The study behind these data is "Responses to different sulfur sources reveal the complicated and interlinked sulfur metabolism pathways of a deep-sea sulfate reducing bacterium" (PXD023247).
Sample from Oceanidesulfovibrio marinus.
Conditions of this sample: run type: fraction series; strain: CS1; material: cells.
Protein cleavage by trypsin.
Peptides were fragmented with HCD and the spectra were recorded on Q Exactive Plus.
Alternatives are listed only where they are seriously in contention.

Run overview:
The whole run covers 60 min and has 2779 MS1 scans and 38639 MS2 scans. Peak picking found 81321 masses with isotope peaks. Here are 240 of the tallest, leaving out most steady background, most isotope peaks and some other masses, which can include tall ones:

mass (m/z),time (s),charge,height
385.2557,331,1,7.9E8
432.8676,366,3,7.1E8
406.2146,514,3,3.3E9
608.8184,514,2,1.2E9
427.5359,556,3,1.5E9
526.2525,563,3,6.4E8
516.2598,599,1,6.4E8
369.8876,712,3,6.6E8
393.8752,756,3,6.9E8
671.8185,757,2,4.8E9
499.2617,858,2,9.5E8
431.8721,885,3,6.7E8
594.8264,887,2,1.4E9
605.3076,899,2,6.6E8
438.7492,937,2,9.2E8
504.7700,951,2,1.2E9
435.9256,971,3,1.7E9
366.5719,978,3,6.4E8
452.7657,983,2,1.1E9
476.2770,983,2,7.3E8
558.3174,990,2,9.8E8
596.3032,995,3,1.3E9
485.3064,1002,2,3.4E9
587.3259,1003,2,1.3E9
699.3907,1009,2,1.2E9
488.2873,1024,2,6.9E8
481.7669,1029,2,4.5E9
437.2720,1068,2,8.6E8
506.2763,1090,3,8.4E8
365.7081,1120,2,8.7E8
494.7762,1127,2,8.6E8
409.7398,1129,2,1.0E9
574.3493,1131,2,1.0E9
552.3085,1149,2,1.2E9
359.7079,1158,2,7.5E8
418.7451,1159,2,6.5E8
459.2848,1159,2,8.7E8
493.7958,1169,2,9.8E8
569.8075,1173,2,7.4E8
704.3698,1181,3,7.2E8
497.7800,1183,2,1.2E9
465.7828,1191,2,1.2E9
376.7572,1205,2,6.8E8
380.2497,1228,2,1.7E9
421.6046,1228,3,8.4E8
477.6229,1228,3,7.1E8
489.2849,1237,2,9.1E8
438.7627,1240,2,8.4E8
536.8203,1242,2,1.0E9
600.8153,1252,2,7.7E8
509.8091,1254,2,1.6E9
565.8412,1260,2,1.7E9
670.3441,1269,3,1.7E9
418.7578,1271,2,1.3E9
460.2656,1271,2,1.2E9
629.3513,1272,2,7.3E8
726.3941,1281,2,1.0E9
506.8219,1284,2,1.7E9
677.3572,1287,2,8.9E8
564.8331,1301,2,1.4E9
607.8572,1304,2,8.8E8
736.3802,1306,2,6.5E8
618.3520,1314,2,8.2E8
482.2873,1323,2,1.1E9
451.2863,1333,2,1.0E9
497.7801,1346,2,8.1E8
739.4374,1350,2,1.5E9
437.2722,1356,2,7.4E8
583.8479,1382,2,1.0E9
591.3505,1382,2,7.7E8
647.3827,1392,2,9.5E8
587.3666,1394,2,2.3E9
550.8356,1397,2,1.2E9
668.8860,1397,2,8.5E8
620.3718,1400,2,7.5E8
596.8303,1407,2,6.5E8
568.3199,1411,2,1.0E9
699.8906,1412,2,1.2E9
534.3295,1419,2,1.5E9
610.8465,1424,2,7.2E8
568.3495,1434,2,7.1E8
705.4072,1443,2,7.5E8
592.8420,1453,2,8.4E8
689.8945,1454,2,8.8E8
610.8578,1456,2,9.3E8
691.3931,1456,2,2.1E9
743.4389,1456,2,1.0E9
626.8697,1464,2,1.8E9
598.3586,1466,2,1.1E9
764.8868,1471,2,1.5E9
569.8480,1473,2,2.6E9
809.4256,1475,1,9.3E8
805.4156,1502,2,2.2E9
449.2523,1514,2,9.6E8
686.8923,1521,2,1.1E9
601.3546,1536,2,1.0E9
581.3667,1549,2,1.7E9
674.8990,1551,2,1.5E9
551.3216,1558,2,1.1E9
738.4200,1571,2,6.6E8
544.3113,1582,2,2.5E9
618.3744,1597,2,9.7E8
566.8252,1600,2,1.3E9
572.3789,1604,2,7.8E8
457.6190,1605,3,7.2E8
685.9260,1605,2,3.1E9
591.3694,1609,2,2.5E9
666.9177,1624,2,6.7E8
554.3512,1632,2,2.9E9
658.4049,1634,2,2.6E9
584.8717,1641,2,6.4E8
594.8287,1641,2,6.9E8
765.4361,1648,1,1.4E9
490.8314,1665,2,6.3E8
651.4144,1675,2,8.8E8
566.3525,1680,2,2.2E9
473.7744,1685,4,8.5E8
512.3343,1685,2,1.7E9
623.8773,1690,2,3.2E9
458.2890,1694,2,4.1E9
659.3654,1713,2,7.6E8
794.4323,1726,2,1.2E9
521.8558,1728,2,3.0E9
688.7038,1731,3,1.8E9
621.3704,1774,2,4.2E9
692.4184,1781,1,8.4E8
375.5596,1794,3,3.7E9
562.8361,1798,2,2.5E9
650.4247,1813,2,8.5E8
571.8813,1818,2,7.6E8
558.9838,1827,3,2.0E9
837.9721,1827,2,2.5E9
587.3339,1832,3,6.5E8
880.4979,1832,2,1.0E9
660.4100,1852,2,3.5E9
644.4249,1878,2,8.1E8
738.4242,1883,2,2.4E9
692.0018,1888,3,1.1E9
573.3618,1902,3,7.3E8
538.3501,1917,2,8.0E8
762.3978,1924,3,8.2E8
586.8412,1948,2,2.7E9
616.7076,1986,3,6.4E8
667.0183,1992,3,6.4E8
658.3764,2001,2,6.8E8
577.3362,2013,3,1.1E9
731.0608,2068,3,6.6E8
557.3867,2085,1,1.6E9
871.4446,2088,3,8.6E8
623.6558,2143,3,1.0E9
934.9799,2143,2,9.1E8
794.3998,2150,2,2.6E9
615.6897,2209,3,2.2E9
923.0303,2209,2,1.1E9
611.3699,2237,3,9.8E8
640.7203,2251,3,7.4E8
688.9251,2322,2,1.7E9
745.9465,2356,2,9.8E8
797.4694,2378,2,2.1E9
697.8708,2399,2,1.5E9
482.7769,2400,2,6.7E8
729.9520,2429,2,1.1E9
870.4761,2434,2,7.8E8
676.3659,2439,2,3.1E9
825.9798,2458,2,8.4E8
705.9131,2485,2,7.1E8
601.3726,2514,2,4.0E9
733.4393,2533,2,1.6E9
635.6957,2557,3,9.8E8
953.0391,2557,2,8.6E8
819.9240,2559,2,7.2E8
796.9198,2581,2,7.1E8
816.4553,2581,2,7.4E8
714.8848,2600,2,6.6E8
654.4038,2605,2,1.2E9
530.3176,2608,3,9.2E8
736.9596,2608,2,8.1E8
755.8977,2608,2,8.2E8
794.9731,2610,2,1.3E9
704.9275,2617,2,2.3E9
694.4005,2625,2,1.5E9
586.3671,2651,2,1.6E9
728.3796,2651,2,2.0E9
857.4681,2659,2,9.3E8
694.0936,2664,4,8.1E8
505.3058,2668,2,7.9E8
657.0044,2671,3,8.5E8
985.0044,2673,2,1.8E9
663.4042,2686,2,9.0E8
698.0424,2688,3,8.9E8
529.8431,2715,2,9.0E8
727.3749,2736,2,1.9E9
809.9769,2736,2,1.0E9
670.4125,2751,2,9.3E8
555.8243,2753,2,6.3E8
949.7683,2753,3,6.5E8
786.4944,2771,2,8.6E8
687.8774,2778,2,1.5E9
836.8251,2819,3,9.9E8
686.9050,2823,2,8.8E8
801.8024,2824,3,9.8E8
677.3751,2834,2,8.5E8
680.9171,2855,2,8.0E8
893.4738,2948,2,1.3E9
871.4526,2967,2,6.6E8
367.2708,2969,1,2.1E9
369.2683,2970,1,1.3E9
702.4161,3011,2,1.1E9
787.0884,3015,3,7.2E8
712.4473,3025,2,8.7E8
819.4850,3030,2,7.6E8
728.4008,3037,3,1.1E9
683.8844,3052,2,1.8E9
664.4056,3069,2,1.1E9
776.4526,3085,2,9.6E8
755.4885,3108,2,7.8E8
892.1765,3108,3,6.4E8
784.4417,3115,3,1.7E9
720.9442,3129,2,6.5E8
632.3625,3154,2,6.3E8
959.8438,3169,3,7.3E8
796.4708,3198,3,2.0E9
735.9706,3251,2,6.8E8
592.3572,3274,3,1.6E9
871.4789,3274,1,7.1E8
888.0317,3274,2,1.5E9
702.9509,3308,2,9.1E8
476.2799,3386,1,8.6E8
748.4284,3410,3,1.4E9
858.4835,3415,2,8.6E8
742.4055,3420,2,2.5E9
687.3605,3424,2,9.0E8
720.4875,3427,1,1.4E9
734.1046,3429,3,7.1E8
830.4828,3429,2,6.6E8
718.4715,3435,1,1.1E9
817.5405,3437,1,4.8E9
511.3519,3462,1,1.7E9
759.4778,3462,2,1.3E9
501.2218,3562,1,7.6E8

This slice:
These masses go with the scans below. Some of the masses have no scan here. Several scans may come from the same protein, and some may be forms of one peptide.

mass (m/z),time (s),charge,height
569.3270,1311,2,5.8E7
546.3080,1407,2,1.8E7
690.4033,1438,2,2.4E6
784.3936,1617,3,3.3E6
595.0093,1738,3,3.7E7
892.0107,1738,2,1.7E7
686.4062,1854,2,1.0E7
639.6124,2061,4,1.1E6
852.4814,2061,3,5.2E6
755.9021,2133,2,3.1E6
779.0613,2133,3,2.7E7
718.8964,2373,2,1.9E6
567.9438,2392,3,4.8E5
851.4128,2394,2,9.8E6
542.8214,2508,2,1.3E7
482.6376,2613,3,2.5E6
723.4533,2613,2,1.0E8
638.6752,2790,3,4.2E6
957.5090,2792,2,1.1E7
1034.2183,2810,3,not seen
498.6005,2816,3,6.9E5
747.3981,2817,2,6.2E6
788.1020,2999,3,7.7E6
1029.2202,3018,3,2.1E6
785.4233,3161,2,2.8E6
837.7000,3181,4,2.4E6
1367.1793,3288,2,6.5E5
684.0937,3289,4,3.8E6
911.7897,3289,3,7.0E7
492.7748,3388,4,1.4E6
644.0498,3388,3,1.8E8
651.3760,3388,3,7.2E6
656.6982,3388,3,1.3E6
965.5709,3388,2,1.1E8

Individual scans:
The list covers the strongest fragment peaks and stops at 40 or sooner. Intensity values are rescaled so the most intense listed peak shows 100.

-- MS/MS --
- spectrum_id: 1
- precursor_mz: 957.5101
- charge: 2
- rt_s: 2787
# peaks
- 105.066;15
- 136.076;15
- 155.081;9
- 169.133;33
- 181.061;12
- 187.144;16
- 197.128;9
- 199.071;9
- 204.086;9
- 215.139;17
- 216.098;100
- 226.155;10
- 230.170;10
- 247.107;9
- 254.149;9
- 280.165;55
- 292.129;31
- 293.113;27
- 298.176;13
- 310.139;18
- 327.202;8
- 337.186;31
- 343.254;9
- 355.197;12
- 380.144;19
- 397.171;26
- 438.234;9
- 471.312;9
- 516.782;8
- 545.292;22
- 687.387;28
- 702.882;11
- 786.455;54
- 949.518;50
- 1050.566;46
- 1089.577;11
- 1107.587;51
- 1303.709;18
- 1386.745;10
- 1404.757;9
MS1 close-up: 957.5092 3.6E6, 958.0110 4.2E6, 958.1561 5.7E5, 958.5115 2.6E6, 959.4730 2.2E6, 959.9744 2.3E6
Marked peaks: [(310.14, "y_2"), (397.17, "y_3"), (343.25, "b_1"), (471.31, "b_2"), (687.39, "b_4"), (786.46, "b_5"), (949.52, "b_6"), (1050.57, "b_7"), (1107.59, "b_8"), (1303.71, "b_10"), (1404.76, "b_11"), (292.13, "y_2-H2O"), (293.11, "y_2-NH3"), (380.14, "y_3-NH3"), (1089.58, "b_8-H2O"), (1386.75, "b_11-H2O"), (155.08, "internal GP"), (169.13, "internal PV-CO"), (187.14, "internal TI-CO"), (197.13, "internal PV"), (215.14, "internal TI"), (216.10, "internal QS"), (254.15, "internal GPV"), (280.17, "internal PVT-H2O"), (298.18, "internal PVT"), (355.20, "internal TGPV"), (136.08, "immonium Y"), (230.17, "tag ion")]
What it could be:
- [TMT6plex]-LQSEVYTGPVTISQY: 0.99

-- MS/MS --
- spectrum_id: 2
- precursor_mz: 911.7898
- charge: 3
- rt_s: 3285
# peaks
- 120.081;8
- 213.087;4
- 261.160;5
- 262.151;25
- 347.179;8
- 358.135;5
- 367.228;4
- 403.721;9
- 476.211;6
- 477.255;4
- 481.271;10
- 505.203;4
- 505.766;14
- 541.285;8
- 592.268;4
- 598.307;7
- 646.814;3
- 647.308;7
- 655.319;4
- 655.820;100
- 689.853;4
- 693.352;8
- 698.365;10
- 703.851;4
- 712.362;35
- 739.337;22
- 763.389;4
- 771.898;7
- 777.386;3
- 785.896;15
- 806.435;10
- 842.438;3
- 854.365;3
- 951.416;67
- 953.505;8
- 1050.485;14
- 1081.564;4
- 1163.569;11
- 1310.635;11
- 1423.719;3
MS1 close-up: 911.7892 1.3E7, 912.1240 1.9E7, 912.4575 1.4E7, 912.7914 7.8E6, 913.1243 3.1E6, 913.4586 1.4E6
Marked peaks: [(262.15, "y_2"), (592.27, "y_6"), (739.34, "y_7"), (854.37, "y_8"), (951.42, "y_9"), (476.21, "y_9²⁺"), (1050.49, "y_10"), (1163.57, "y_11"), (367.23, "b_1"), (481.27, "b_2"), (693.35, "b_4"), (347.18, "b_4²⁺"), (806.44, "b_5"), (403.72, "b_5²⁺"), (953.51, "b_6"), (477.26, "b_6²⁺"), (505.77, "b_7²⁺"), (1081.56, "b_8"), (541.29, "b_8²⁺"), (598.31, "b_9²⁺"), (1310.64, "b_10"), (655.82, "b_10²⁺"), (1423.72, "b_11"), (712.36, "b_11²⁺"), (785.90, "b_12²⁺"), (842.44, "b_13²⁺"), (646.81, "b_10-H2O²⁺"), (647.31, "b_10-NH3²⁺"), (703.85, "b_11-NH3²⁺"), (777.39, "b_12-NH3²⁺"), (213.09, "internal PD"), (261.16, "internal LF"), (358.14, "internal GAND"), (120.08, "immonium F")]
What it could be:
- [TMT6plex]-HNPDLFGANDLFLVPDFGASDSR: 0.99

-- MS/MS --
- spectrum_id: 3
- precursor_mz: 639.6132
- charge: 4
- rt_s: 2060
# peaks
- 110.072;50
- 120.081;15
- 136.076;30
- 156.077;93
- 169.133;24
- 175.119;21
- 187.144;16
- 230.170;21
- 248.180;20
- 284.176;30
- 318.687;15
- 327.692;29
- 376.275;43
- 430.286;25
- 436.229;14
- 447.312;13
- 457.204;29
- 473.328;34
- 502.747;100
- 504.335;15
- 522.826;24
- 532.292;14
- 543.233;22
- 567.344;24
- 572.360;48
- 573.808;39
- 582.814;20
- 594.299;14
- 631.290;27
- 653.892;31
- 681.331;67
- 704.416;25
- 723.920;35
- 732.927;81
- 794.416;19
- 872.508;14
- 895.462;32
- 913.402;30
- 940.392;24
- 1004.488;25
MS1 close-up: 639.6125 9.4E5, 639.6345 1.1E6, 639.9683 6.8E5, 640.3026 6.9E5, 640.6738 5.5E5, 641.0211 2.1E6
Marked peaks: [(175.12, "y_1"), (594.30, "y_4"), (681.33, "y_5"), (794.42, "y_6"), (895.46, "y_7"), (522.83, "b_5²⁺"), (572.36, "b_6²⁺"), (653.89, "b_7²⁺"), (704.42, "b_8²⁺"), (732.93, "b_9²⁺"), (723.92, "b_9-H2O²⁺"), (872.51, "b_12-H2O²⁺"), (136.08, "immonium Y"), (230.17, "tag ion")]
What it could be:
- [TMT6plex]-K[TMT6plex]LQSEVYTGPVTISQYQR: 0.99

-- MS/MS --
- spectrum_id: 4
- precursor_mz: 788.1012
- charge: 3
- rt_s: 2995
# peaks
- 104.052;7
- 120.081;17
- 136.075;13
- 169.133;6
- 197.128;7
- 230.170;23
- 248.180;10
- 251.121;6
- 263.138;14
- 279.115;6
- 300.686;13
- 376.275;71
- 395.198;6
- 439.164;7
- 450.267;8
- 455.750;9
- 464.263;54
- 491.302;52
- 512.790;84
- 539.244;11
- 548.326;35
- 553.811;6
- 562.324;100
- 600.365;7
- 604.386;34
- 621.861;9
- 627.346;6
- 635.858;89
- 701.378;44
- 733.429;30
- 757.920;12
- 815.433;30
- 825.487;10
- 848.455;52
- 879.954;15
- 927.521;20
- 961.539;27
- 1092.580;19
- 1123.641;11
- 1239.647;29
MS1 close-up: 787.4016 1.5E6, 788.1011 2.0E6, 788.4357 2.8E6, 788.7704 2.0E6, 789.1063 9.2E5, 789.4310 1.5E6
Marked peaks: [(376.28, "y_1"), (491.30, "y_2"), (604.39, "y_3"), (733.43, "y_4"), (848.46, "y_5"), (961.54, "y_6"), (1092.58, "y_7"), (1239.65, "y_8"), (600.37, "b_3"), (300.69, "b_3²⁺"), (927.52, "b_6"), (464.26, "b_6²⁺"), (512.79, "b_7²⁺"), (1123.64, "b_8"), (562.32, "b_8²⁺"), (635.86, "b_9²⁺"), (701.38, "b_10²⁺"), (757.92, "b_11²⁺"), (815.43, "b_12²⁺"), (879.95, "b_13²⁺"), (455.75, "b_6-NH3²⁺"), (553.81, "b_8-NH3²⁺"), (627.35, "b_9-NH3²⁺"), (169.13, "internal PV-CO"), (197.13, "internal PV"), (251.12, "internal FM-CO"), (279.12, "internal FM"), (104.05, "immonium M"), (120.08, "immonium F"), (230.17, "tag ion")]
What it could be:
- [TMT6plex]-RVDVNNPVFMLDEIDK[TMT6plex]: 0.99

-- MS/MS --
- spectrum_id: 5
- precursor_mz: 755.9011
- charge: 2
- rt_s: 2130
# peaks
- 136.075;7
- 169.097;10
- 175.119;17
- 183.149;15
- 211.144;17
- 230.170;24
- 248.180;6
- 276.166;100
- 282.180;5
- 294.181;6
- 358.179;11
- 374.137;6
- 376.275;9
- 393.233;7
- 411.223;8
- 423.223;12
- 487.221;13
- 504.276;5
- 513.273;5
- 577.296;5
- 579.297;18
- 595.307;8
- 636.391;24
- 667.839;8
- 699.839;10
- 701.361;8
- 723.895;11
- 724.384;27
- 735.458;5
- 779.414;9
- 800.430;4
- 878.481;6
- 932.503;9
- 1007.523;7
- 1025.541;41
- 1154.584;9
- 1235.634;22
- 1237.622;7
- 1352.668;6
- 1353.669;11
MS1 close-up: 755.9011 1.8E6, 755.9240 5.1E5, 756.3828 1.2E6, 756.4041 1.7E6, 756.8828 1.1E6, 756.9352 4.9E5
Marked peaks: [(175.12, "y_1"), (276.17, "y_2"), (504.28, "y_4"), (932.50, "y_8"), (393.23, "b_1"), (579.30, "b_3"), (779.41, "b_5"), (878.48, "b_6"), (1007.52, "b_7"), (1235.63, "b_9"), (136.08, "immonium Y"), (230.17, "tag ion")]
What it could be:
- [TMT6plex]-YADSIVELDTR: 0.99

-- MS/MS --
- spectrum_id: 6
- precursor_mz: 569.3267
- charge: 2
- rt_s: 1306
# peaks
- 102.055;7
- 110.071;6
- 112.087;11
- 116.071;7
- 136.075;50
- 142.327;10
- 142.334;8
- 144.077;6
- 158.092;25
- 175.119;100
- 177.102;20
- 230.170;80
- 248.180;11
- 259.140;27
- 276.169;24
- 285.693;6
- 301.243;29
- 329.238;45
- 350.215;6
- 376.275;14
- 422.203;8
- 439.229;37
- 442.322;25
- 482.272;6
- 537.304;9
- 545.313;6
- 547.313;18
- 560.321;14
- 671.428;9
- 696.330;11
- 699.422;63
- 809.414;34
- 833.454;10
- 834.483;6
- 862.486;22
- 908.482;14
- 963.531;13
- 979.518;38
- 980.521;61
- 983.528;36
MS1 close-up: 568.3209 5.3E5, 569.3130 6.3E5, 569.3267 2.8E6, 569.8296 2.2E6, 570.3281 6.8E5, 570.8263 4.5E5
Marked peaks: [(175.12, "y_1"), (276.17, "y_2"), (439.23, "y_3"), (696.33, "y_5"), (809.41, "y_6"), (329.24, "b_1"), (442.32, "b_2"), (699.42, "b_4"), (862.49, "b_5"), (963.53, "b_6"), (158.09, "y_1-NH3"), (259.14, "y_2-NH3"), (422.20, "y_3-NH3"), (301.24, "a_1"), (671.43, "a_4"), (560.32, "parent-H2O²⁺"), (102.06, "immonium E"), (112.09, "immonium R-NH3"), (136.08, "immonium Y"), (230.17, "tag ion")]
What it could be:
- [TMT6plex]-VIQEYTR: 0.98

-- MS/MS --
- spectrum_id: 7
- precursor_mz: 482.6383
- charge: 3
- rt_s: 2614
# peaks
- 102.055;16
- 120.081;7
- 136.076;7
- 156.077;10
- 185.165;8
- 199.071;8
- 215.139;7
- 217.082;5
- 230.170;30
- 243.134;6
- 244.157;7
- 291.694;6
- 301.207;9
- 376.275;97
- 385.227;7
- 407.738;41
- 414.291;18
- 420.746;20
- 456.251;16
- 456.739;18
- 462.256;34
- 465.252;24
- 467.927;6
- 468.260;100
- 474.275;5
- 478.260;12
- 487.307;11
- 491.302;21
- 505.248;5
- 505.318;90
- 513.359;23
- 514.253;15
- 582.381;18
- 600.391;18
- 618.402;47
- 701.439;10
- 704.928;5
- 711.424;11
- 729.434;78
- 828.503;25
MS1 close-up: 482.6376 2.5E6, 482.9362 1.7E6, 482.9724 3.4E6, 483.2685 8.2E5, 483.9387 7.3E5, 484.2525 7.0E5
Marked peaks: [(376.28, "y_1"), (505.32, "y_2"), (618.40, "y_3"), (301.21, "b_1"), (414.29, "b_2"), (513.36, "b_3"), (600.39, "b_4"), (729.43, "b_5"), (828.50, "b_6"), (487.31, "y_2-H2O"), (244.16, "y_2-H2O²⁺"), (582.38, "b_4-H2O"), (711.42, "b_5-H2O"), (701.44, "a_5"), (199.07, "internal SE-H2O"), (215.14, "internal LE-CO"), (217.08, "internal SE"), (243.13, "internal LE"), (102.06, "immonium E"), (230.17, "tag ion")]
What it could be:
- [TMT6plex]-AIVSEVLEK[TMT6plex]: 0.99

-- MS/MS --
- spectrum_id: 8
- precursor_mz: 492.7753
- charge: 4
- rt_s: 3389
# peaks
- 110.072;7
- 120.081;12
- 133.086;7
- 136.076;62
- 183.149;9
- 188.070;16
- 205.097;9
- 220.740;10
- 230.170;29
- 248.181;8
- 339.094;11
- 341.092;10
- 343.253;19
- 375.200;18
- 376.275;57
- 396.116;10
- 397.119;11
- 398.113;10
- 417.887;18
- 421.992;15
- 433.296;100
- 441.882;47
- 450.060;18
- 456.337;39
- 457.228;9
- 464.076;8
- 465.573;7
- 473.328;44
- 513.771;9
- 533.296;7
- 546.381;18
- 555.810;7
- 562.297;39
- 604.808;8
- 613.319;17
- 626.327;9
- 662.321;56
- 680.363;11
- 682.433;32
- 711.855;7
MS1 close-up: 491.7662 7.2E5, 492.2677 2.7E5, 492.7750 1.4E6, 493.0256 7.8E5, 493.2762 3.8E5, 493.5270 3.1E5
Marked peaks: [(376.28, "y_1"), (433.30, "y_2"), (546.38, "y_3"), (457.23, "y_6²⁺"), (513.77, "y_7²⁺"), (562.30, "y_8²⁺"), (343.25, "b_1"), (456.34, "b_2"), (682.43, "b_4"), (136.08, "immonium Y"), (230.17, "tag ion")]
What it could be:
- [TMT6plex]-ILPEYPIDDVLGK[TMT6plex] with a calcium ion in place of two protons (+37.947 Da) (unlocalised): 0.90

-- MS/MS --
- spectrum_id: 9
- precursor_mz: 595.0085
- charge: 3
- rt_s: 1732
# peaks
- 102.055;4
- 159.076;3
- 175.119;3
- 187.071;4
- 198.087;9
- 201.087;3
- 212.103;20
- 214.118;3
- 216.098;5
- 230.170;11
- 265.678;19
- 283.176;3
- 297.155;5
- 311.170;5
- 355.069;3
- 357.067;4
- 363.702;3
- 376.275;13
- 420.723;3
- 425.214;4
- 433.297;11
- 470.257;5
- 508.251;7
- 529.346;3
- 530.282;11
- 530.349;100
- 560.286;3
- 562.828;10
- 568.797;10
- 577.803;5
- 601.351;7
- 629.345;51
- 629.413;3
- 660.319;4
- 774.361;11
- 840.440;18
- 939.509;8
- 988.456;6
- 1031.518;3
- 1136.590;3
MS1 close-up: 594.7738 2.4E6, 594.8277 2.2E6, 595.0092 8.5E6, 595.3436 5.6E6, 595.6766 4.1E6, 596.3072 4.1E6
Marked peaks: [(376.28, "y_1"), (433.30, "y_2"), (530.35, "y_3"), (265.68, "y_3²⁺"), (629.41, "y_4"), (629.35, "b_4"), (840.44, "b_6"), (939.51, "b_7"), (1136.59, "b_9-H2O"), (601.35, "a_4"), (198.09, "internal NT-H2O"), (212.10, "internal PN"), (214.12, "internal NV"), (216.10, "internal NT"), (311.17, "internal NVP"), (425.21, "internal NVPN"), (230.17, "tag ion")]
What it could be:
- [TMT6plex]-DANVPNVNTVPGK[TMT6plex]: 0.99

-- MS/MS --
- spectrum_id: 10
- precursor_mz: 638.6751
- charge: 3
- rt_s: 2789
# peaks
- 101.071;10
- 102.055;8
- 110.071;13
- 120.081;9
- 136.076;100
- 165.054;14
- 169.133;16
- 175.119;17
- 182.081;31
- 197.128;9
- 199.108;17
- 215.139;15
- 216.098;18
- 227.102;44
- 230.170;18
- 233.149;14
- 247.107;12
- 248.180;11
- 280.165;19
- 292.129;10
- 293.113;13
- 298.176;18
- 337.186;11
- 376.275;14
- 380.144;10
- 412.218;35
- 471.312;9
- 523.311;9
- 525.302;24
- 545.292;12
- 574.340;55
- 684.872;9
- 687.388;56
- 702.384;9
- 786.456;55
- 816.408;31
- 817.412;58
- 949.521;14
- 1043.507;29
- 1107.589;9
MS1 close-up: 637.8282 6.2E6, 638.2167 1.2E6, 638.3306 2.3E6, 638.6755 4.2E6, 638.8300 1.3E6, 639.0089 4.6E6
The same neutral mass as scan 1, at another charge and at about the same time. Recurring here: scan 1's b_2, b_4, b_5, b_6 and b_8.
Marked peaks: [(182.08, "y_1"), (471.31, "b_2"), (687.39, "b_4"), (786.46, "b_5"), (949.52, "b_6"), (1107.59, "b_8"), (292.13, "y_2-H2O"), (293.11, "y_2-NH3"), (380.14, "y_3-NH3"), (280.17, "internal PVT-H2O"), (298.18, "internal PVT"), (101.07, "immonium Q"), (102.06, "immonium E"), (136.08, "immonium Y"), (230.17, "tag ion")]
What it could be:
- [TMT6plex]-LQSEVYTGPVTISQY: 0.90

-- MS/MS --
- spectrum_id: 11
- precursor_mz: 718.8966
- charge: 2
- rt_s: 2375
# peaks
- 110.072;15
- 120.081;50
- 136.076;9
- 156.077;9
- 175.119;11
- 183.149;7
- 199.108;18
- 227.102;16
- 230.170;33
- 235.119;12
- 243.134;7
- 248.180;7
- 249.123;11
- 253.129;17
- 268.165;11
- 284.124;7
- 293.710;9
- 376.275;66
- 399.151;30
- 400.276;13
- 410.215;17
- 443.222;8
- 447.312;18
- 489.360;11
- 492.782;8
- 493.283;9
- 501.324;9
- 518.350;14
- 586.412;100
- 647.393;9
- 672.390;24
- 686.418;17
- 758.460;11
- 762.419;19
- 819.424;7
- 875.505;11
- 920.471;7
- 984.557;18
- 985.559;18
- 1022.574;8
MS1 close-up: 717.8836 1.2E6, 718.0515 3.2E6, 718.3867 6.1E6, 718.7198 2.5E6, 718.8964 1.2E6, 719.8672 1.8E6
Marked peaks: [(376.28, "y_1"), (447.31, "y_2"), (518.35, "y_3"), (647.39, "y_4"), (762.42, "y_5"), (875.51, "y_6"), (1022.57, "y_7"), (501.32, "y_3-NH3"), (268.17, "b_3-H2O"), (120.08, "immonium F"), (230.17, "tag ion")]
What it could be:
- ATLEFLDEAAK[TMT6plex]: 0.99

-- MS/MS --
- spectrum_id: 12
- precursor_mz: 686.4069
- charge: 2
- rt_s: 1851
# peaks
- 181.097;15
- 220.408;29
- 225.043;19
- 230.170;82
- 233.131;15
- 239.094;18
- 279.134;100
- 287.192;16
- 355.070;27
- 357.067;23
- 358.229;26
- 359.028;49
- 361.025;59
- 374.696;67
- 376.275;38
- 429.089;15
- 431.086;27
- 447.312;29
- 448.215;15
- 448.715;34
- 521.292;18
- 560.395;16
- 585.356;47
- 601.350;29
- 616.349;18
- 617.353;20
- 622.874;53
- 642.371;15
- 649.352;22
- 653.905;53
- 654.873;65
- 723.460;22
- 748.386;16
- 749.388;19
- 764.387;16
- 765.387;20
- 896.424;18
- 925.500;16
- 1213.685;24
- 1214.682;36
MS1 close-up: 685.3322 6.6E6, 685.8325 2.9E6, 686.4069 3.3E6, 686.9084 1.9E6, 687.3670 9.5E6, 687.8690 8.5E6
Marked peaks: [(376.28, "y_1"), (447.31, "y_2"), (560.40, "y_3"), (723.46, "y_4"), (287.19, "b_1"), (358.23, "b_2"), (521.29, "b_3"), (649.35, "b_4"), (925.50, "b_6"), (230.17, "tag ion")]
What it could be:
- [TMT6plex]-GAYQYLAK[TMT6plex]: 0.99

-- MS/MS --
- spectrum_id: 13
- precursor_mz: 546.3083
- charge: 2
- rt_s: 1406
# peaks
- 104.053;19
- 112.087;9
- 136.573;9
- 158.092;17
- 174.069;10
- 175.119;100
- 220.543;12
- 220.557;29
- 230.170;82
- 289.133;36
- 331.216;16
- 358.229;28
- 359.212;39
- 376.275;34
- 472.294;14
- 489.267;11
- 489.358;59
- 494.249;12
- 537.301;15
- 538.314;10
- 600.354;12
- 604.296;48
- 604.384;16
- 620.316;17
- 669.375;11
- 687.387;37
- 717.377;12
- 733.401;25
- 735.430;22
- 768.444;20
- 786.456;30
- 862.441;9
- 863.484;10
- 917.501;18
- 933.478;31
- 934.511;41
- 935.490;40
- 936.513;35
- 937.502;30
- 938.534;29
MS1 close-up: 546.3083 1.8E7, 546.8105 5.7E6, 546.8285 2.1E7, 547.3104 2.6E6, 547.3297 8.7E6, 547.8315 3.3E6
Marked peaks: [(175.12, "y_1"), (620.32, "y_6"), (733.40, "y_7"), (359.21, "b_1"), (472.29, "b_2"), (600.35, "b_4"), (687.39, "b_5"), (786.46, "b_6"), (917.50, "b_7"), (158.09, "y_1-NH3"), (289.13, "y_2-NH3"), (669.38, "b_5-H2O"), (768.44, "b_6-H2O"), (331.22, "a_1"), (537.30, "parent-H2O²⁺"), (104.05, "immonium M"), (112.09, "immonium R-NH3"), (230.17, "tag ion")]
What it could be:
- [TMT6plex]-EIGASVMR: 0.99

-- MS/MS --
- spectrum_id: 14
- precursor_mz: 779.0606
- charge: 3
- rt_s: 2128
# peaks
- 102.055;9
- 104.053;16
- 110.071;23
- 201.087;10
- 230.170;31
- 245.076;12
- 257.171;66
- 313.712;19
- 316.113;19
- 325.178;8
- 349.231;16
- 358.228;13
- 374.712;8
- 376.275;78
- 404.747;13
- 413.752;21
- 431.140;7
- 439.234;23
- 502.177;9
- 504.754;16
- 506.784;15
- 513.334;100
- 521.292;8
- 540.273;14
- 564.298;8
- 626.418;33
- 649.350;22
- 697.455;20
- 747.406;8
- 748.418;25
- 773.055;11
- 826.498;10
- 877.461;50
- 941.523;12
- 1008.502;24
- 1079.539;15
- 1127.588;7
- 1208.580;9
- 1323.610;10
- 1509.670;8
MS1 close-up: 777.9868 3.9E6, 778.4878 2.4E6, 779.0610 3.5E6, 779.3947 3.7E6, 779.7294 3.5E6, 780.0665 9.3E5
Marked peaks: [(376.28, "y_1"), (513.33, "y_2"), (257.17, "y_2²⁺"), (626.42, "y_3"), (313.71, "y_3²⁺"), (697.46, "y_4"), (349.23, "y_4²⁺"), (826.50, "y_5"), (413.75, "y_5²⁺"), (941.52, "y_6"), (506.78, "y_7²⁺"), (1127.59, "y_8"), (564.30, "y_8²⁺"), (358.23, "b_1"), (521.29, "b_2"), (649.35, "b_3"), (748.42, "b_4"), (877.46, "b_5"), (1008.50, "b_6"), (1079.54, "b_7"), (1208.58, "b_8"), (1323.61, "b_9"), (1509.67, "b_11"), (404.75, "y_5-H2O²⁺"), (773.06, "parent-H2O³⁺"), (201.09, "internal AE"), (245.08, "internal ED"), (316.11, "internal AED"), (431.14, "internal EDAD"), (102.06, "immonium E"), (104.05, "immonium M"), (110.07, "immonium H"), (230.17, "tag ion")]
What it could be:
- [TMT6plex]-QYQVEMAEDADEALHK[TMT6plex]: 0.99

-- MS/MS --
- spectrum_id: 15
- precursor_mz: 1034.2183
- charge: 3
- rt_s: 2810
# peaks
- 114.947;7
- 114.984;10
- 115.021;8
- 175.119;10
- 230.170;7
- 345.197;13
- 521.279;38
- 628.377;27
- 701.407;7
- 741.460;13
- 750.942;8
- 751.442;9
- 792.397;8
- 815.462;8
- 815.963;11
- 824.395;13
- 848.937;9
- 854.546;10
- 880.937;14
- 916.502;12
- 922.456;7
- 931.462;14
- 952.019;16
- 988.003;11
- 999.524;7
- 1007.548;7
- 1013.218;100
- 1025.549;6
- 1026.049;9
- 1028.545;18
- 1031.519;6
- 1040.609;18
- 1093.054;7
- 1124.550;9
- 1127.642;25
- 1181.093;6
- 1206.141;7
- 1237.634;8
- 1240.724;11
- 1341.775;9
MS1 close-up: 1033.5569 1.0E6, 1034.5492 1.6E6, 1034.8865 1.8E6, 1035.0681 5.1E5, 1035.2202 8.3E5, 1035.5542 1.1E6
Marked peaks: [(175.12, "y_1"), (628.38, "y_6"), (741.46, "y_7"), (854.55, "y_8"), (1040.61, "y_10"), (1127.64, "y_11"), (1240.72, "y_12"), (1341.78, "y_13"), (1206.14, "y_23-H2O²⁺"), (922.46, "b_15-NH3²⁺"), (1028.55, "parent-NH3³⁺"), (230.17, "tag ion")]
What it could be:
- [TMT6plex]-NQTVRPDTAM[Oxidation]TGELTLSGEILPVSGLR: 0.90

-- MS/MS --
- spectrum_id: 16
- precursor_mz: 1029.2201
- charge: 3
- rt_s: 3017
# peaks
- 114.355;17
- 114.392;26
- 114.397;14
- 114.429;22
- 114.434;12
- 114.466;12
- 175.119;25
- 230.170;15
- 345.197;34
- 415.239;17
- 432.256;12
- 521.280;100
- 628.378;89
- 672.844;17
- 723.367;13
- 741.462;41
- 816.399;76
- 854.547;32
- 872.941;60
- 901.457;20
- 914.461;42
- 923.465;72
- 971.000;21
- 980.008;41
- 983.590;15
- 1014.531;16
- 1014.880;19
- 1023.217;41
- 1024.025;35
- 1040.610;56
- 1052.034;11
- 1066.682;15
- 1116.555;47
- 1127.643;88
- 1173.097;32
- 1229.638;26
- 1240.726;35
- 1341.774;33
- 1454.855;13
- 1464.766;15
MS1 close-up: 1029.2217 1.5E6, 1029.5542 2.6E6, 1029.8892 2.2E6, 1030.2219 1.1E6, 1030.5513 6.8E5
Marked peaks: [(175.12, "y_1"), (432.26, "y_4"), (628.38, "y_6"), (741.46, "y_7"), (854.55, "y_8"), (983.59, "y_9"), (1040.61, "y_10"), (1127.64, "y_11"), (1240.73, "y_12"), (1341.77, "y_13"), (1454.86, "y_14"), (345.20, "b_1"), (415.24, "b_5²⁺"), (521.28, "b_7²⁺"), (672.84, "b_10²⁺"), (723.37, "b_11²⁺"), (816.40, "b_13²⁺"), (872.94, "b_14²⁺"), (923.47, "b_15²⁺"), (980.01, "b_16²⁺"), (1052.03, "b_18²⁺"), (1116.56, "b_19²⁺"), (1173.10, "b_20²⁺"), (1229.64, "b_21²⁺"), (914.46, "b_15-H2O²⁺"), (971.00, "b_16-H2O²⁺"), (1023.22, "parent-H2O³⁺"), (230.17, "tag ion")]
What it could be:
- [TMT6plex]-DQTVRPDTAMTGELTLSGEILPVSGLR: 0.99

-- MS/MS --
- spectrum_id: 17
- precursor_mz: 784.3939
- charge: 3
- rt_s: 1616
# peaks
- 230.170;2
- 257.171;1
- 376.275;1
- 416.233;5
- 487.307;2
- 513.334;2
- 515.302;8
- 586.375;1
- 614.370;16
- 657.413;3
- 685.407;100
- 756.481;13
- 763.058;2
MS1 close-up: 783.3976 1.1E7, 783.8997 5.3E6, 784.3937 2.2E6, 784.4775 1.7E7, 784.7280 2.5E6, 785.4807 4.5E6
Relative to scan 14, this peptide measures about 16.00 Da heavier. Shared peaks include that scan's y_1, y_2 and y_2²⁺.
Marked peaks: [(376.28, "y_1"), (513.33, "y_2"), (257.17, "y_2²⁺"), (763.06, "parent-CH4SO³⁺"), (230.17, "tag ion")]
What it could be:
- [TMT6plex]-QYQVEM[Oxidation]AEDADEALHK[TMT6plex]: 0.60

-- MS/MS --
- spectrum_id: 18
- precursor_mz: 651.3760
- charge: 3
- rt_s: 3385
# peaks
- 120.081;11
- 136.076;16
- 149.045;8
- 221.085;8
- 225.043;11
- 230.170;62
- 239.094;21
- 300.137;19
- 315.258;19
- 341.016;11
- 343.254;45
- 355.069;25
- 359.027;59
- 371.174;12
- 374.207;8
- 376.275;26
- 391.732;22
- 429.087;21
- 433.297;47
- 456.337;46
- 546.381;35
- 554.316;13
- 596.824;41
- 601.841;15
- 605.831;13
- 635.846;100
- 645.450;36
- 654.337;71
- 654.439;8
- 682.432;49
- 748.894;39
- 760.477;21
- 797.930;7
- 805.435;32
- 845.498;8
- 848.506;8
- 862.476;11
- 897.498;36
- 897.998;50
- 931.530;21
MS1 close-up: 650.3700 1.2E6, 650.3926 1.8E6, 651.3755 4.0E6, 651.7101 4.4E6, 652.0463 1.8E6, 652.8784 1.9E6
Relative to scan 8, the neutral mass is about 15.97 Da lighter. The peaks in common include scan 8's b_1, b_2, b_4, y_1, y_2 and y_3. Moved by the same mass, divided by the ion's charge: that scan's y_8²⁺ to 554.32.
Marked peaks: [(376.28, "y_1"), (433.30, "y_2"), (546.38, "y_3"), (645.45, "y_4"), (760.48, "y_5"), (554.32, "y_8²⁺"), (635.85, "y_9²⁺"), (748.89, "y_11²⁺"), (805.44, "y_12²⁺"), (343.25, "b_1"), (456.34, "b_2"), (682.43, "b_4"), (845.50, "b_5"), (315.26, "a_1"), (654.44, "a_4"), (374.21, "internal YPI"), (136.08, "immonium Y"), (230.17, "tag ion")]
What it could be:
- [TMT6plex]-ILPEYPIDDVLGK[TMT6plex] with a sodium ion in place of a proton (+21.982 Da) (unlocalised): 0.90

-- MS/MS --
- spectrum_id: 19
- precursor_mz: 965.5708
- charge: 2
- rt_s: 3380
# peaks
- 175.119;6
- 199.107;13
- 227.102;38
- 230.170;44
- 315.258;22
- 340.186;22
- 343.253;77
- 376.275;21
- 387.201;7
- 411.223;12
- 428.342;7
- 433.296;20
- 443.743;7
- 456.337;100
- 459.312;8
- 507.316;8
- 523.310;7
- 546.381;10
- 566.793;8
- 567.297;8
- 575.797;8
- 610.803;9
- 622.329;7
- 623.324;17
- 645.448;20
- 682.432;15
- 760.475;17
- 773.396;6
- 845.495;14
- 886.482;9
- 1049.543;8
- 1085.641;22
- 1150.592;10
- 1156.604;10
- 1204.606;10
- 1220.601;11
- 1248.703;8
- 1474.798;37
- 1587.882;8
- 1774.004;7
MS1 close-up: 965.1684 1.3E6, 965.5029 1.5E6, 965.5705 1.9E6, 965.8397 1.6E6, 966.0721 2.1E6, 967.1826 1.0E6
Relative to scan 18, the neutral mass is about 21.98 Da lighter. Shared peaks include that scan's b_2, b_4, b_5, y_1, y_2, y_3, y_4 and y_5.
Marked peaks: [(376.28, "y_1"), (433.30, "y_2"), (546.38, "y_3"), (645.45, "y_4"), (760.48, "y_5"), (1085.64, "y_8"), (1248.70, "y_9"), (1474.80, "y_11"), (1587.88, "y_12"), (343.25, "b_1"), (456.34, "b_2"), (682.43, "b_4"), (845.50, "b_5"), (315.26, "a_1"), (428.34, "a_2"), (199.11, "internal PE-CO"), (227.10, "internal PE"), (340.19, "internal LPE"), (230.17, "tag ion")]
What it could be:
- [TMT6plex]-ILPEYPIDDVLGK[TMT6plex]: 0.99

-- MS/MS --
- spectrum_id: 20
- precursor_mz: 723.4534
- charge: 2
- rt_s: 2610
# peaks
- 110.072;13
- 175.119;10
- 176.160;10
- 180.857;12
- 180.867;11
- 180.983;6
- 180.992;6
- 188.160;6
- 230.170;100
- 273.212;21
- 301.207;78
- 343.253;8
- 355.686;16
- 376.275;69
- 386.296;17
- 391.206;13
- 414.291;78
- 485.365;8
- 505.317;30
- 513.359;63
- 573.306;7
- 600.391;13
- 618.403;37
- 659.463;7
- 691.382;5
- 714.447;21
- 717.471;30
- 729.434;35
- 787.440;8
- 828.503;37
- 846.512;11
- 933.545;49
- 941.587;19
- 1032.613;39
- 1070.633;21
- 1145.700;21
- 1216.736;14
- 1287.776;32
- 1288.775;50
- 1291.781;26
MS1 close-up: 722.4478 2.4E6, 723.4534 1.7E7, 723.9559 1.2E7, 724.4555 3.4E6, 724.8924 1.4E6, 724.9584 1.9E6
Same neutral mass as scan 7, in a different charge state and at about the same time. Recurring here: that scan's b_2, b_3, b_4, b_5, b_6, y_1, y_2 and y_3.
Marked peaks: [(376.28, "y_1"), (505.32, "y_2"), (618.40, "y_3"), (717.47, "y_4"), (846.51, "y_5"), (933.55, "y_6"), (1032.61, "y_7"), (1145.70, "y_8"), (301.21, "b_1"), (414.29, "b_2"), (513.36, "b_3"), (600.39, "b_4"), (729.43, "b_5"), (828.50, "b_6"), (941.59, "b_7"), (1070.63, "b_8"), (273.21, "a_1"), (386.30, "a_2"), (485.37, "a_3"), (714.45, "parent-H2O²⁺"), (230.17, "tag ion")]
What it could be:
- [TMT6plex]-AIVSEVLEK[TMT6plex]: 0.99

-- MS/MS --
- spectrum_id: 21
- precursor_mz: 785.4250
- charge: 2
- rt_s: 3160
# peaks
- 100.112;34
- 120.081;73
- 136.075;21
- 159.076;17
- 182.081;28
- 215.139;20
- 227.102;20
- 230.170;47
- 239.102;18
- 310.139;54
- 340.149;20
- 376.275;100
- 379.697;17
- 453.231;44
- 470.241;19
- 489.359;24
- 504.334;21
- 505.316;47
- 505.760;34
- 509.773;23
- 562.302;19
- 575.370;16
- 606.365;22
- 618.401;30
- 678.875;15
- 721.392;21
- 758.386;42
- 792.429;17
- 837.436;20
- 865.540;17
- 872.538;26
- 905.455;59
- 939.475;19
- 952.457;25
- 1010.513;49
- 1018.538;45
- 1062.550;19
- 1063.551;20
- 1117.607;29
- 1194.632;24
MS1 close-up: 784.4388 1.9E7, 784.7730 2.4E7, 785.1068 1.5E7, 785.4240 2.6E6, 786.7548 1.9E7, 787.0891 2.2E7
Marked peaks: [(182.08, "y_1"), (239.10, "y_2"), (340.15, "y_3"), (453.23, "y_4"), (758.39, "b_5"), (905.46, "b_6"), (1018.54, "b_7"), (1117.61, "b_8"), (1010.51, "y_9-H2O"), (120.08, "immonium F"), (136.08, "immonium Y"), (230.17, "tag ion")]
What it could be:
- [TMT6plex]-SPQTDFIVITGY: 0.99

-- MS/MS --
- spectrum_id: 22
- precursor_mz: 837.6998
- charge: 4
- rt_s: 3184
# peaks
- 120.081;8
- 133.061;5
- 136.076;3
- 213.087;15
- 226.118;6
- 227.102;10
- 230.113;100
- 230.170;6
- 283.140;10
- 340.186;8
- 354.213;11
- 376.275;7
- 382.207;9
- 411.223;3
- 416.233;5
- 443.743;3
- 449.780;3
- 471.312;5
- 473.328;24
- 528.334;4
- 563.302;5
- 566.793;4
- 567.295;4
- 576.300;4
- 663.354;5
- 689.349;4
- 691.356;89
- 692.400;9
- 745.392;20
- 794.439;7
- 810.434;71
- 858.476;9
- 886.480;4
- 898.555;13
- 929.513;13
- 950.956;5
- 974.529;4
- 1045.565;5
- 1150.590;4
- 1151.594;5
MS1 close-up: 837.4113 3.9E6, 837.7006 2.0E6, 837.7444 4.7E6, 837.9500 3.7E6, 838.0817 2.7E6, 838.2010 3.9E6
Marked peaks: [(376.28, "y_1"), (473.33, "y_2"), (898.56, "y_7"), (449.78, "y_7²⁺"), (745.39, "b_5"), (858.48, "b_6"), (929.51, "b_7"), (120.08, "immonium F"), (230.17, "tag ion")]
What it could be:
- [TMT6plex]-AESLDIAPDFFDNADIHVHIPAGSIPK[TMT6plex]: 0.60

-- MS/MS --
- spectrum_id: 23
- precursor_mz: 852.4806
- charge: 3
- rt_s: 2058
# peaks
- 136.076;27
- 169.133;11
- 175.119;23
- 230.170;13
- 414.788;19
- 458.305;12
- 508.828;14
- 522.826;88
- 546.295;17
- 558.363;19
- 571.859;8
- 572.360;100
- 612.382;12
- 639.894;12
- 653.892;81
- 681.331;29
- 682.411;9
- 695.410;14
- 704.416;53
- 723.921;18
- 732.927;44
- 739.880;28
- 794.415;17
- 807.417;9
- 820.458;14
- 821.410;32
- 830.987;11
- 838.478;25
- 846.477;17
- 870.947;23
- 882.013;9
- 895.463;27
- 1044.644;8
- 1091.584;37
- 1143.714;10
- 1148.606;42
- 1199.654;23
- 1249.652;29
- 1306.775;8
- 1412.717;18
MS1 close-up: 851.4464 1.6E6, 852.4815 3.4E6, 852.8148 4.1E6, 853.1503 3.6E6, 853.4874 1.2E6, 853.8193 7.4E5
The same neutral mass as scan 3, at another charge and at about the same time. The peaks in common include that scan's b_6²⁺, b_7²⁺, b_8²⁺, b_9²⁺, y_1, y_5, y_6 and y_7.
Marked peaks: [(175.12, "y_1"), (681.33, "y_5"), (794.42, "y_6"), (895.46, "y_7"), (1091.58, "y_9"), (546.30, "y_9²⁺"), (1148.61, "y_10"), (1249.65, "y_11"), (1412.72, "y_12"), (414.79, "b_3²⁺"), (458.31, "b_4²⁺"), (1044.64, "b_5"), (522.83, "b_5²⁺"), (1143.71, "b_6"), (572.36, "b_6²⁺"), (1306.78, "b_7"), (653.89, "b_7²⁺"), (704.42, "b_8²⁺"), (732.93, "b_9²⁺"), (830.99, "b_11²⁺"), (695.41, "b_8-H2O²⁺"), (723.92, "b_9-H2O²⁺"), (846.48, "parent-H2O³⁺"), (136.08, "immonium Y"), (230.17, "tag ion")]
What it could be:
- [TMT6plex]-K[TMT6plex]LQSEVYTGPVTISQYQR: 0.99

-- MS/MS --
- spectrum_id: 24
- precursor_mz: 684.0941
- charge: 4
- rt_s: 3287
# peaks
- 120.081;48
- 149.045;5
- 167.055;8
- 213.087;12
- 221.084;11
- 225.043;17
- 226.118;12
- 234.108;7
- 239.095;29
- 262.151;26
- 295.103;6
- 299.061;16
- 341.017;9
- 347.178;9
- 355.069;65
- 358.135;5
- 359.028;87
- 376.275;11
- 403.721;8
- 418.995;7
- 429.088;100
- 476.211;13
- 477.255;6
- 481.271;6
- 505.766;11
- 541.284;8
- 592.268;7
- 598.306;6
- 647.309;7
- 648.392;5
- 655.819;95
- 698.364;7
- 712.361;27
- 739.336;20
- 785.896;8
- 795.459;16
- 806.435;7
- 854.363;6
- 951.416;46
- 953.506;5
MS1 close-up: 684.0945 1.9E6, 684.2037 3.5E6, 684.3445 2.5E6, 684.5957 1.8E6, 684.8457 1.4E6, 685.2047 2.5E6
Same neutral mass as scan 2, in a different charge state and at about the same time. The peaks in common include that scan's b_11²⁺, b_12²⁺, y_2, y_6, y_7, y_8, y_9 and y_9²⁺.
Marked peaks: [(262.15, "y_2"), (592.27, "y_6"), (739.34, "y_7"), (854.36, "y_8"), (951.42, "y_9"), (476.21, "y_9²⁺"), (481.27, "b_2"), (347.18, "b_4²⁺"), (806.44, "b_5"), (403.72, "b_5²⁺"), (953.51, "b_6"), (477.26, "b_6²⁺"), (505.77, "b_7²⁺"), (541.28, "b_8²⁺"), (598.31, "b_9²⁺"), (655.82, "b_10²⁺"), (712.36, "b_11²⁺"), (785.90, "b_12²⁺"), (647.31, "b_10-NH3²⁺"), (213.09, "internal PD"), (358.14, "internal GAND"), (120.08, "immonium F")]
What it could be:
- [TMT6plex]-HNPDLFGANDLFLVPDFGASDSR: 0.99

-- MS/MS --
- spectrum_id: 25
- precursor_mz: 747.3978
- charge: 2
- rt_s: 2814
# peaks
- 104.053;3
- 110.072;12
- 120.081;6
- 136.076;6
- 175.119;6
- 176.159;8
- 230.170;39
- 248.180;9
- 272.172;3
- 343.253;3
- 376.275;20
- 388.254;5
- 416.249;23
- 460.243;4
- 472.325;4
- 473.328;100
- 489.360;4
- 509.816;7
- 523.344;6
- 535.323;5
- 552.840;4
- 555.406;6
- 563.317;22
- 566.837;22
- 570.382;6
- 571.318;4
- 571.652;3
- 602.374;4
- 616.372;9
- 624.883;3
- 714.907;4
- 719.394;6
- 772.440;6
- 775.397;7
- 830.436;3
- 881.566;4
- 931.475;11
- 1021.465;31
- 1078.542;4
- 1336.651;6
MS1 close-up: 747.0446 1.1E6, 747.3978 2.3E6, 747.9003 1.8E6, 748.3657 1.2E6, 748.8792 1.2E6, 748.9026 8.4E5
Marked peaks: [(376.28, "y_1"), (473.33, "y_2"), (719.39, "y_4"), (931.48, "y_6"), (1078.54, "y_7"), (416.25, "b_1"), (563.32, "b_2"), (775.40, "b_4"), (1021.47, "b_6"), (388.25, "a_1"), (535.32, "a_2"), (104.05, "immonium M"), (120.08, "immonium F"), (230.17, "tag ion")]
What it could be:
- [TMT6plex]-WFPDMDPK[TMT6plex]: 0.99

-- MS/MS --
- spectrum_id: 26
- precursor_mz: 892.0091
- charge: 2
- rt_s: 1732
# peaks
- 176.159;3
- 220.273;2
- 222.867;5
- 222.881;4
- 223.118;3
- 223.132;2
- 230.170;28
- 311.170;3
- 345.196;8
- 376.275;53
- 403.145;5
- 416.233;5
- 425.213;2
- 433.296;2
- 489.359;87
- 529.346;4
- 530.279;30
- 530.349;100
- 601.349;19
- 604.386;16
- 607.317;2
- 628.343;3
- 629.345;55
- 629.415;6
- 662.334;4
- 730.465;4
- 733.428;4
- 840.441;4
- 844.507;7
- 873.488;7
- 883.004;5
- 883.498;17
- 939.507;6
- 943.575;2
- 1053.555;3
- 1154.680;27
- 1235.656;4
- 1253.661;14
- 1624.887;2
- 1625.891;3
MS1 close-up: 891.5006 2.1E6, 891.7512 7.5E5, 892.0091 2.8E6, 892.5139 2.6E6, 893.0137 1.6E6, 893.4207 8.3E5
The same neutral mass as scan 9, in a different charge state and at about the same time. Shared peaks include scan 9's b_4, b_6, b_7, y_1, y_2, y_3 and y_4.
Marked peaks: [(376.28, "y_1"), (433.30, "y_2"), (530.35, "y_3"), (629.42, "y_4"), (730.47, "y_5"), (844.51, "y_6"), (943.58, "y_7"), (1154.68, "y_9"), (345.20, "b_1"), (416.23, "b_2"), (530.28, "b_3"), (629.35, "b_4"), (840.44, "b_6"), (939.51, "b_7"), (1053.56, "b_8"), (1253.66, "b_10"), (1235.66, "b_10-H2O"), (601.35, "a_4"), (883.00, "parent-H2O²⁺"), (883.50, "parent-NH3²⁺"), (311.17, "internal NVP"), (425.21, "internal NVPN"), (230.17, "tag ion")]
What it could be:
- [TMT6plex]-DANVPNVNTVPGK[TMT6plex]: 0.99

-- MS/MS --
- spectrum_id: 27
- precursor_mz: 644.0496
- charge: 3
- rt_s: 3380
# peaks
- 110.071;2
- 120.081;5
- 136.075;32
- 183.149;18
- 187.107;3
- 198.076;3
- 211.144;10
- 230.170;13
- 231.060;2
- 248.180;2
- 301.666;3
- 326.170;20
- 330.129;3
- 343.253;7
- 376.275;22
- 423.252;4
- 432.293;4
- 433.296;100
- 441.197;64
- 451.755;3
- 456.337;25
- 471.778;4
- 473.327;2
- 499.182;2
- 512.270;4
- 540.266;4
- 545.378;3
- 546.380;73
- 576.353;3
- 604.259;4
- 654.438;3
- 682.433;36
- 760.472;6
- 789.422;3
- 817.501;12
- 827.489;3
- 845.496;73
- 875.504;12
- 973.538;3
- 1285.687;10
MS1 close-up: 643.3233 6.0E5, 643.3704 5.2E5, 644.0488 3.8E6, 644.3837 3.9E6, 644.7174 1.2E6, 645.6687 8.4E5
Same neutral mass as scan 19, in a different charge state and at about the same time. Shared peaks include that scan's b_1, b_2, b_4, b_5, y_1, y_2, y_3 and y_5.
Marked peaks: [(376.28, "y_1"), (433.30, "y_2"), (546.38, "y_3"), (760.47, "y_5"), (875.50, "y_6"), (343.25, "b_1"), (456.34, "b_2"), (682.43, "b_4"), (845.50, "b_5"), (1285.69, "b_9"), (827.49, "b_5-H2O"), (654.44, "a_4"), (817.50, "a_5"), (183.15, "internal LP-CO"), (211.14, "internal LP"), (231.06, "internal DD"), (326.17, "internal PID"), (330.13, "internal DDV"), (441.20, "internal PIDD"), (540.27, "internal PIDDV"), (136.08, "immonium Y"), (230.17, "tag ion")]
What it could be:
- [TMT6plex]-ILPEYPIDDVLGK[TMT6plex]: 0.99

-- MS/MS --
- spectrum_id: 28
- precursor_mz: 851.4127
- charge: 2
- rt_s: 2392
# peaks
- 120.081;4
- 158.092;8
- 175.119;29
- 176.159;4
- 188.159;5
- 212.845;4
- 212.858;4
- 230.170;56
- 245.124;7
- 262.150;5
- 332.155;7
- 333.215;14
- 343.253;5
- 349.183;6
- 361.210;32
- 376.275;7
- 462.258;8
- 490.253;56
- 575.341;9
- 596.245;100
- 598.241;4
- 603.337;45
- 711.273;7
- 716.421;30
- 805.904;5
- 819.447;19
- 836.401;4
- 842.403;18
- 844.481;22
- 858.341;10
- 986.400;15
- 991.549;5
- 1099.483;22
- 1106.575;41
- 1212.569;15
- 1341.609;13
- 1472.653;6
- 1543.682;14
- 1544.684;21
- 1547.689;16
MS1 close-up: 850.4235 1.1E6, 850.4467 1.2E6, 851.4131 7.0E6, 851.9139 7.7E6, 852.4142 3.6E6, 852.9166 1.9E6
Marked peaks: [(175.12, "y_1"), (262.15, "y_2"), (349.18, "y_3"), (596.25, "y_5"), (711.27, "y_6"), (858.34, "y_7"), (986.40, "y_8"), (1099.48, "y_9"), (1212.57, "y_10"), (1341.61, "y_11"), (361.21, "b_1"), (490.25, "b_2"), (603.34, "b_3"), (716.42, "b_4"), (844.48, "b_5"), (991.55, "b_6"), (1106.58, "b_7"), (158.09, "y_1-NH3"), (245.12, "y_2-NH3"), (332.16, "y_3-NH3"), (333.22, "a_1"), (462.26, "a_2"), (575.34, "a_3"), (842.40, "parent-H2O²⁺"), (120.08, "immonium F"), (230.17, "tag ion")]
What it could be:
- [TMT6plex]-MEIIQFDSC[Carbamidomethyl]SSR: 0.99

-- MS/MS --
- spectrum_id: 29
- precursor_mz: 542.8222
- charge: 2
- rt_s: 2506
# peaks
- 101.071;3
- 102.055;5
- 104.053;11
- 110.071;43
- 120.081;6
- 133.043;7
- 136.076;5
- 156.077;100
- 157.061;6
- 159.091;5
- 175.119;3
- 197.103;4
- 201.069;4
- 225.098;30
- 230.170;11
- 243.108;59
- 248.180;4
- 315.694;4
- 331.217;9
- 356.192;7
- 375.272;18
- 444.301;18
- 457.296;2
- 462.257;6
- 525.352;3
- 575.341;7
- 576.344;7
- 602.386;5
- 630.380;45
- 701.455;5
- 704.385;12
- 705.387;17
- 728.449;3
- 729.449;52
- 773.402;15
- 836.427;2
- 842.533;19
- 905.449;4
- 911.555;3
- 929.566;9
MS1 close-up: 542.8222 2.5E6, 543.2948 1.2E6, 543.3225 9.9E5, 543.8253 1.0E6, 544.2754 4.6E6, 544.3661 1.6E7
Marked peaks: [(156.08, "y_1"), (243.11, "y_2"), (356.19, "y_3"), (331.22, "b_1"), (444.30, "b_2"), (630.38, "b_3"), (729.45, "b_4"), (842.53, "b_5"), (929.57, "b_6"), (225.10, "y_2-H2O"), (911.56, "b_6-H2O"), (602.39, "a_3"), (701.46, "a_4"), (110.07, "immonium H"), (159.09, "immonium W"), (230.17, "tag ion")]
What it could be:
- [TMT6plex]-TLWVISH: 0.99

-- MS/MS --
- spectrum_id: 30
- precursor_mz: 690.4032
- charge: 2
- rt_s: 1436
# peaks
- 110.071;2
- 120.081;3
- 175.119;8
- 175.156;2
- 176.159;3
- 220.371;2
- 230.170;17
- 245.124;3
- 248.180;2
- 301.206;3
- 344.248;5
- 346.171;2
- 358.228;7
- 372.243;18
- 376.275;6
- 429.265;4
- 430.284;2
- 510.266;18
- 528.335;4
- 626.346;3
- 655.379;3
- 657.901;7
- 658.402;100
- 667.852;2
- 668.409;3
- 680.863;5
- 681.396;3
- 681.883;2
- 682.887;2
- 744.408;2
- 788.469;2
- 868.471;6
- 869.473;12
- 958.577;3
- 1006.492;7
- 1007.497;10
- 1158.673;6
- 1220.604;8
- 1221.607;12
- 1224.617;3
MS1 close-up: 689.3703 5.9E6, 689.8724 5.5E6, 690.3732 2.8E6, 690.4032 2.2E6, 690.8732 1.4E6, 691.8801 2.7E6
Marked peaks: [(376.28, "y_1"), (358.23, "b_1"), (429.27, "b_2"), (528.34, "b_3"), (744.41, "b_5"), (788.47, "y_5-CH4SO"), (958.58, "y_7-CH4SO"), (658.40, "parent-CH4SO²⁺"), (681.40, "parent-H2O²⁺"), (681.88, "parent-NH3²⁺"), (230.17, "tag ion")]
What it could be:
- [TMT6plex]-QAVSELM[Oxidation]K[TMT6plex]: 0.70

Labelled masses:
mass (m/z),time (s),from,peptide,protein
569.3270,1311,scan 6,[TMT6plex]-VIQEYTR,endopeptidase La (A0ABX6NI45)
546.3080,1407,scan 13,[TMT6plex]-EIGASVMR,M20 family metallo-hydrolase (A0ABX6NDB2)
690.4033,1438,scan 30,[TMT6plex]-QAVSELM[Oxidation]K[TMT6plex] (uncertain),"Arylsulfatase (A0ABX6NNJ0), if the peptide is right"
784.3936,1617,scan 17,[TMT6plex]-QYQVEM[Oxidation]AEDADEALHK[TMT6plex] (uncertain),"endopeptidase La (A0ABX6NI45), if the peptide is right"
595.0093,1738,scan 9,[TMT6plex]-DANVPNVNTVPGK[TMT6plex],M20 family metallo-hydrolase (A0ABX6NDB2)
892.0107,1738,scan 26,[TMT6plex]-DANVPNVNTVPGK[TMT6plex],M20 family metallo-hydrolase (A0ABX6NDB2)
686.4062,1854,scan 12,[TMT6plex]-GAYQYLAK[TMT6plex],endopeptidase La (A0ABX6NI45)
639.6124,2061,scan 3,[TMT6plex]-K[TMT6plex]LQSEVYTGPVTISQYQR,Arylsulfatase (A0ABX6NNJ0)
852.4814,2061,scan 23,[TMT6plex]-K[TMT6plex]LQSEVYTGPVTISQYQR,Arylsulfatase (A0ABX6NNJ0)
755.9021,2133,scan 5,[TMT6plex]-YADSIVELDTR,Arylsulfatase (A0ABX6NNJ0)
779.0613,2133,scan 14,[TMT6plex]-QYQVEMAEDADEALHK[TMT6plex],endopeptidase La (A0ABX6NI45)
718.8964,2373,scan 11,ATLEFLDEAAK[TMT6plex],Arylsulfatase (A0ABX6NNJ0)
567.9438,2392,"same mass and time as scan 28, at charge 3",[TMT6plex]-MEIIQFDSC[Carbamidomethyl]SSR,endopeptidase La (A0ABX6NI45)
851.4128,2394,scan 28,[TMT6plex]-MEIIQFDSC[Carbamidomethyl]SSR,endopeptidase La (A0ABX6NI45)
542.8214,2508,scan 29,[TMT6plex]-TLWVISH,M20 family metallo-hydrolase (A0ABX6NDB2)
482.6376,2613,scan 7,[TMT6plex]-AIVSEVLEK[TMT6plex],endopeptidase La (A0ABX6NI45)
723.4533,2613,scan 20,[TMT6plex]-AIVSEVLEK[TMT6plex],endopeptidase La (A0ABX6NI45)
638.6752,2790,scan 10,[TMT6plex]-LQSEVYTGPVTISQY,Arylsulfatase (A0ABX6NNJ0)
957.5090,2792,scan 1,[TMT6plex]-LQSEVYTGPVTISQY,Arylsulfatase (A0ABX6NNJ0)
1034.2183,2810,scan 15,[TMT6plex]-NQTVRPDTAM[Oxidation]TGELTLSGEILPVSGLR,a variant or close relative of endopeptidase La (A0ABX6NI45)
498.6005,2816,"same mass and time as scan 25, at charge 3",[TMT6plex]-WFPDMDPK[TMT6plex],Arylsulfatase (A0ABX6NNJ0)
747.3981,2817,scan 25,[TMT6plex]-WFPDMDPK[TMT6plex],Arylsulfatase (A0ABX6NNJ0)
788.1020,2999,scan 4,[TMT6plex]-RVDVNNPVFMLDEIDK[TMT6plex],endopeptidase La (A0ABX6NI45)
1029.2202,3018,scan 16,[TMT6plex]-DQTVRPDTAMTGELTLSGEILPVSGLR,endopeptidase La (A0ABX6NI45)
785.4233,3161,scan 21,[TMT6plex]-SPQTDFIVITGY,endopeptidase La (A0ABX6NI45)
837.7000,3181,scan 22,[TMT6plex]-AESLDIAPDFFDNADIHVHIPAGSIPK[TMT6plex] (uncertain),"endopeptidase La (A0ABX6NI45), if the peptide is right"
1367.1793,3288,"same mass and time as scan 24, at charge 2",[TMT6plex]-HNPDLFGANDLFLVPDFGASDSR,M20 family metallo-hydrolase (A0ABX6NDB2)
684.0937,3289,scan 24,[TMT6plex]-HNPDLFGANDLFLVPDFGASDSR,M20 family metallo-hydrolase (A0ABX6NDB2)
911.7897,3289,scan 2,[TMT6plex]-HNPDLFGANDLFLVPDFGASDSR,M20 family metallo-hydrolase (A0ABX6NDB2)
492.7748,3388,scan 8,[TMT6plex]-ILPEYPIDDVLGK[TMT6plex] + a calcium ion in place of two protons (+37.947 Da) (site open),M20 family metallo-hydrolase (A0ABX6NDB2)
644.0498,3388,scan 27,[TMT6plex]-ILPEYPIDDVLGK[TMT6plex],M20 family metallo-hydrolase (A0ABX6NDB2)
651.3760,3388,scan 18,[TMT6plex]-ILPEYPIDDVLGK[TMT6plex] with a sodium ion in place of a proton (+21.982 Da); the site is not settled,M20 family metallo-hydrolase (A0ABX6NDB2)
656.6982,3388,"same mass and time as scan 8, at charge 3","[TMT6plex]-ILPEYPIDDVLGK[TMT6plex], carrying a calcium ion in place of two protons (+37.947 Da) at an undetermined site",M20 family metallo-hydrolase (A0ABX6NDB2)
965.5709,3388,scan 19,[TMT6plex]-ILPEYPIDDVLGK[TMT6plex],M20 family metallo-hydrolase (A0ABX6NDB2)

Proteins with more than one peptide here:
- Scans 1, 3, 5, 10, 11, 23 and 25: 5 peptides of Arylsulfatase (E8L03_07205, A0ABX6NNJ0). These scans cover residues 168-175, 227-237, 271-281 and 506-523 of its 544 residues. Scan 30 may belong here too.
- Scans 2, 8, 9, 13, 18, 19, 24, 26, 27 and 29: 5 peptides of M20 family metallo-hydrolase (E8L03_03515, A0ABX6NDB2). These scans cover residues 93-99, 180-202, 272-284, 293-305 and 308-315 of its 416 residues.
- Scans 4, 6, 7, 12, 14, 15, 16, 20, 21 and 28: 9 peptides of endopeptidase La (E8L03_15900, A0ABX6NI45) or of its close relatives. Scans 17 and 22 may belong here too.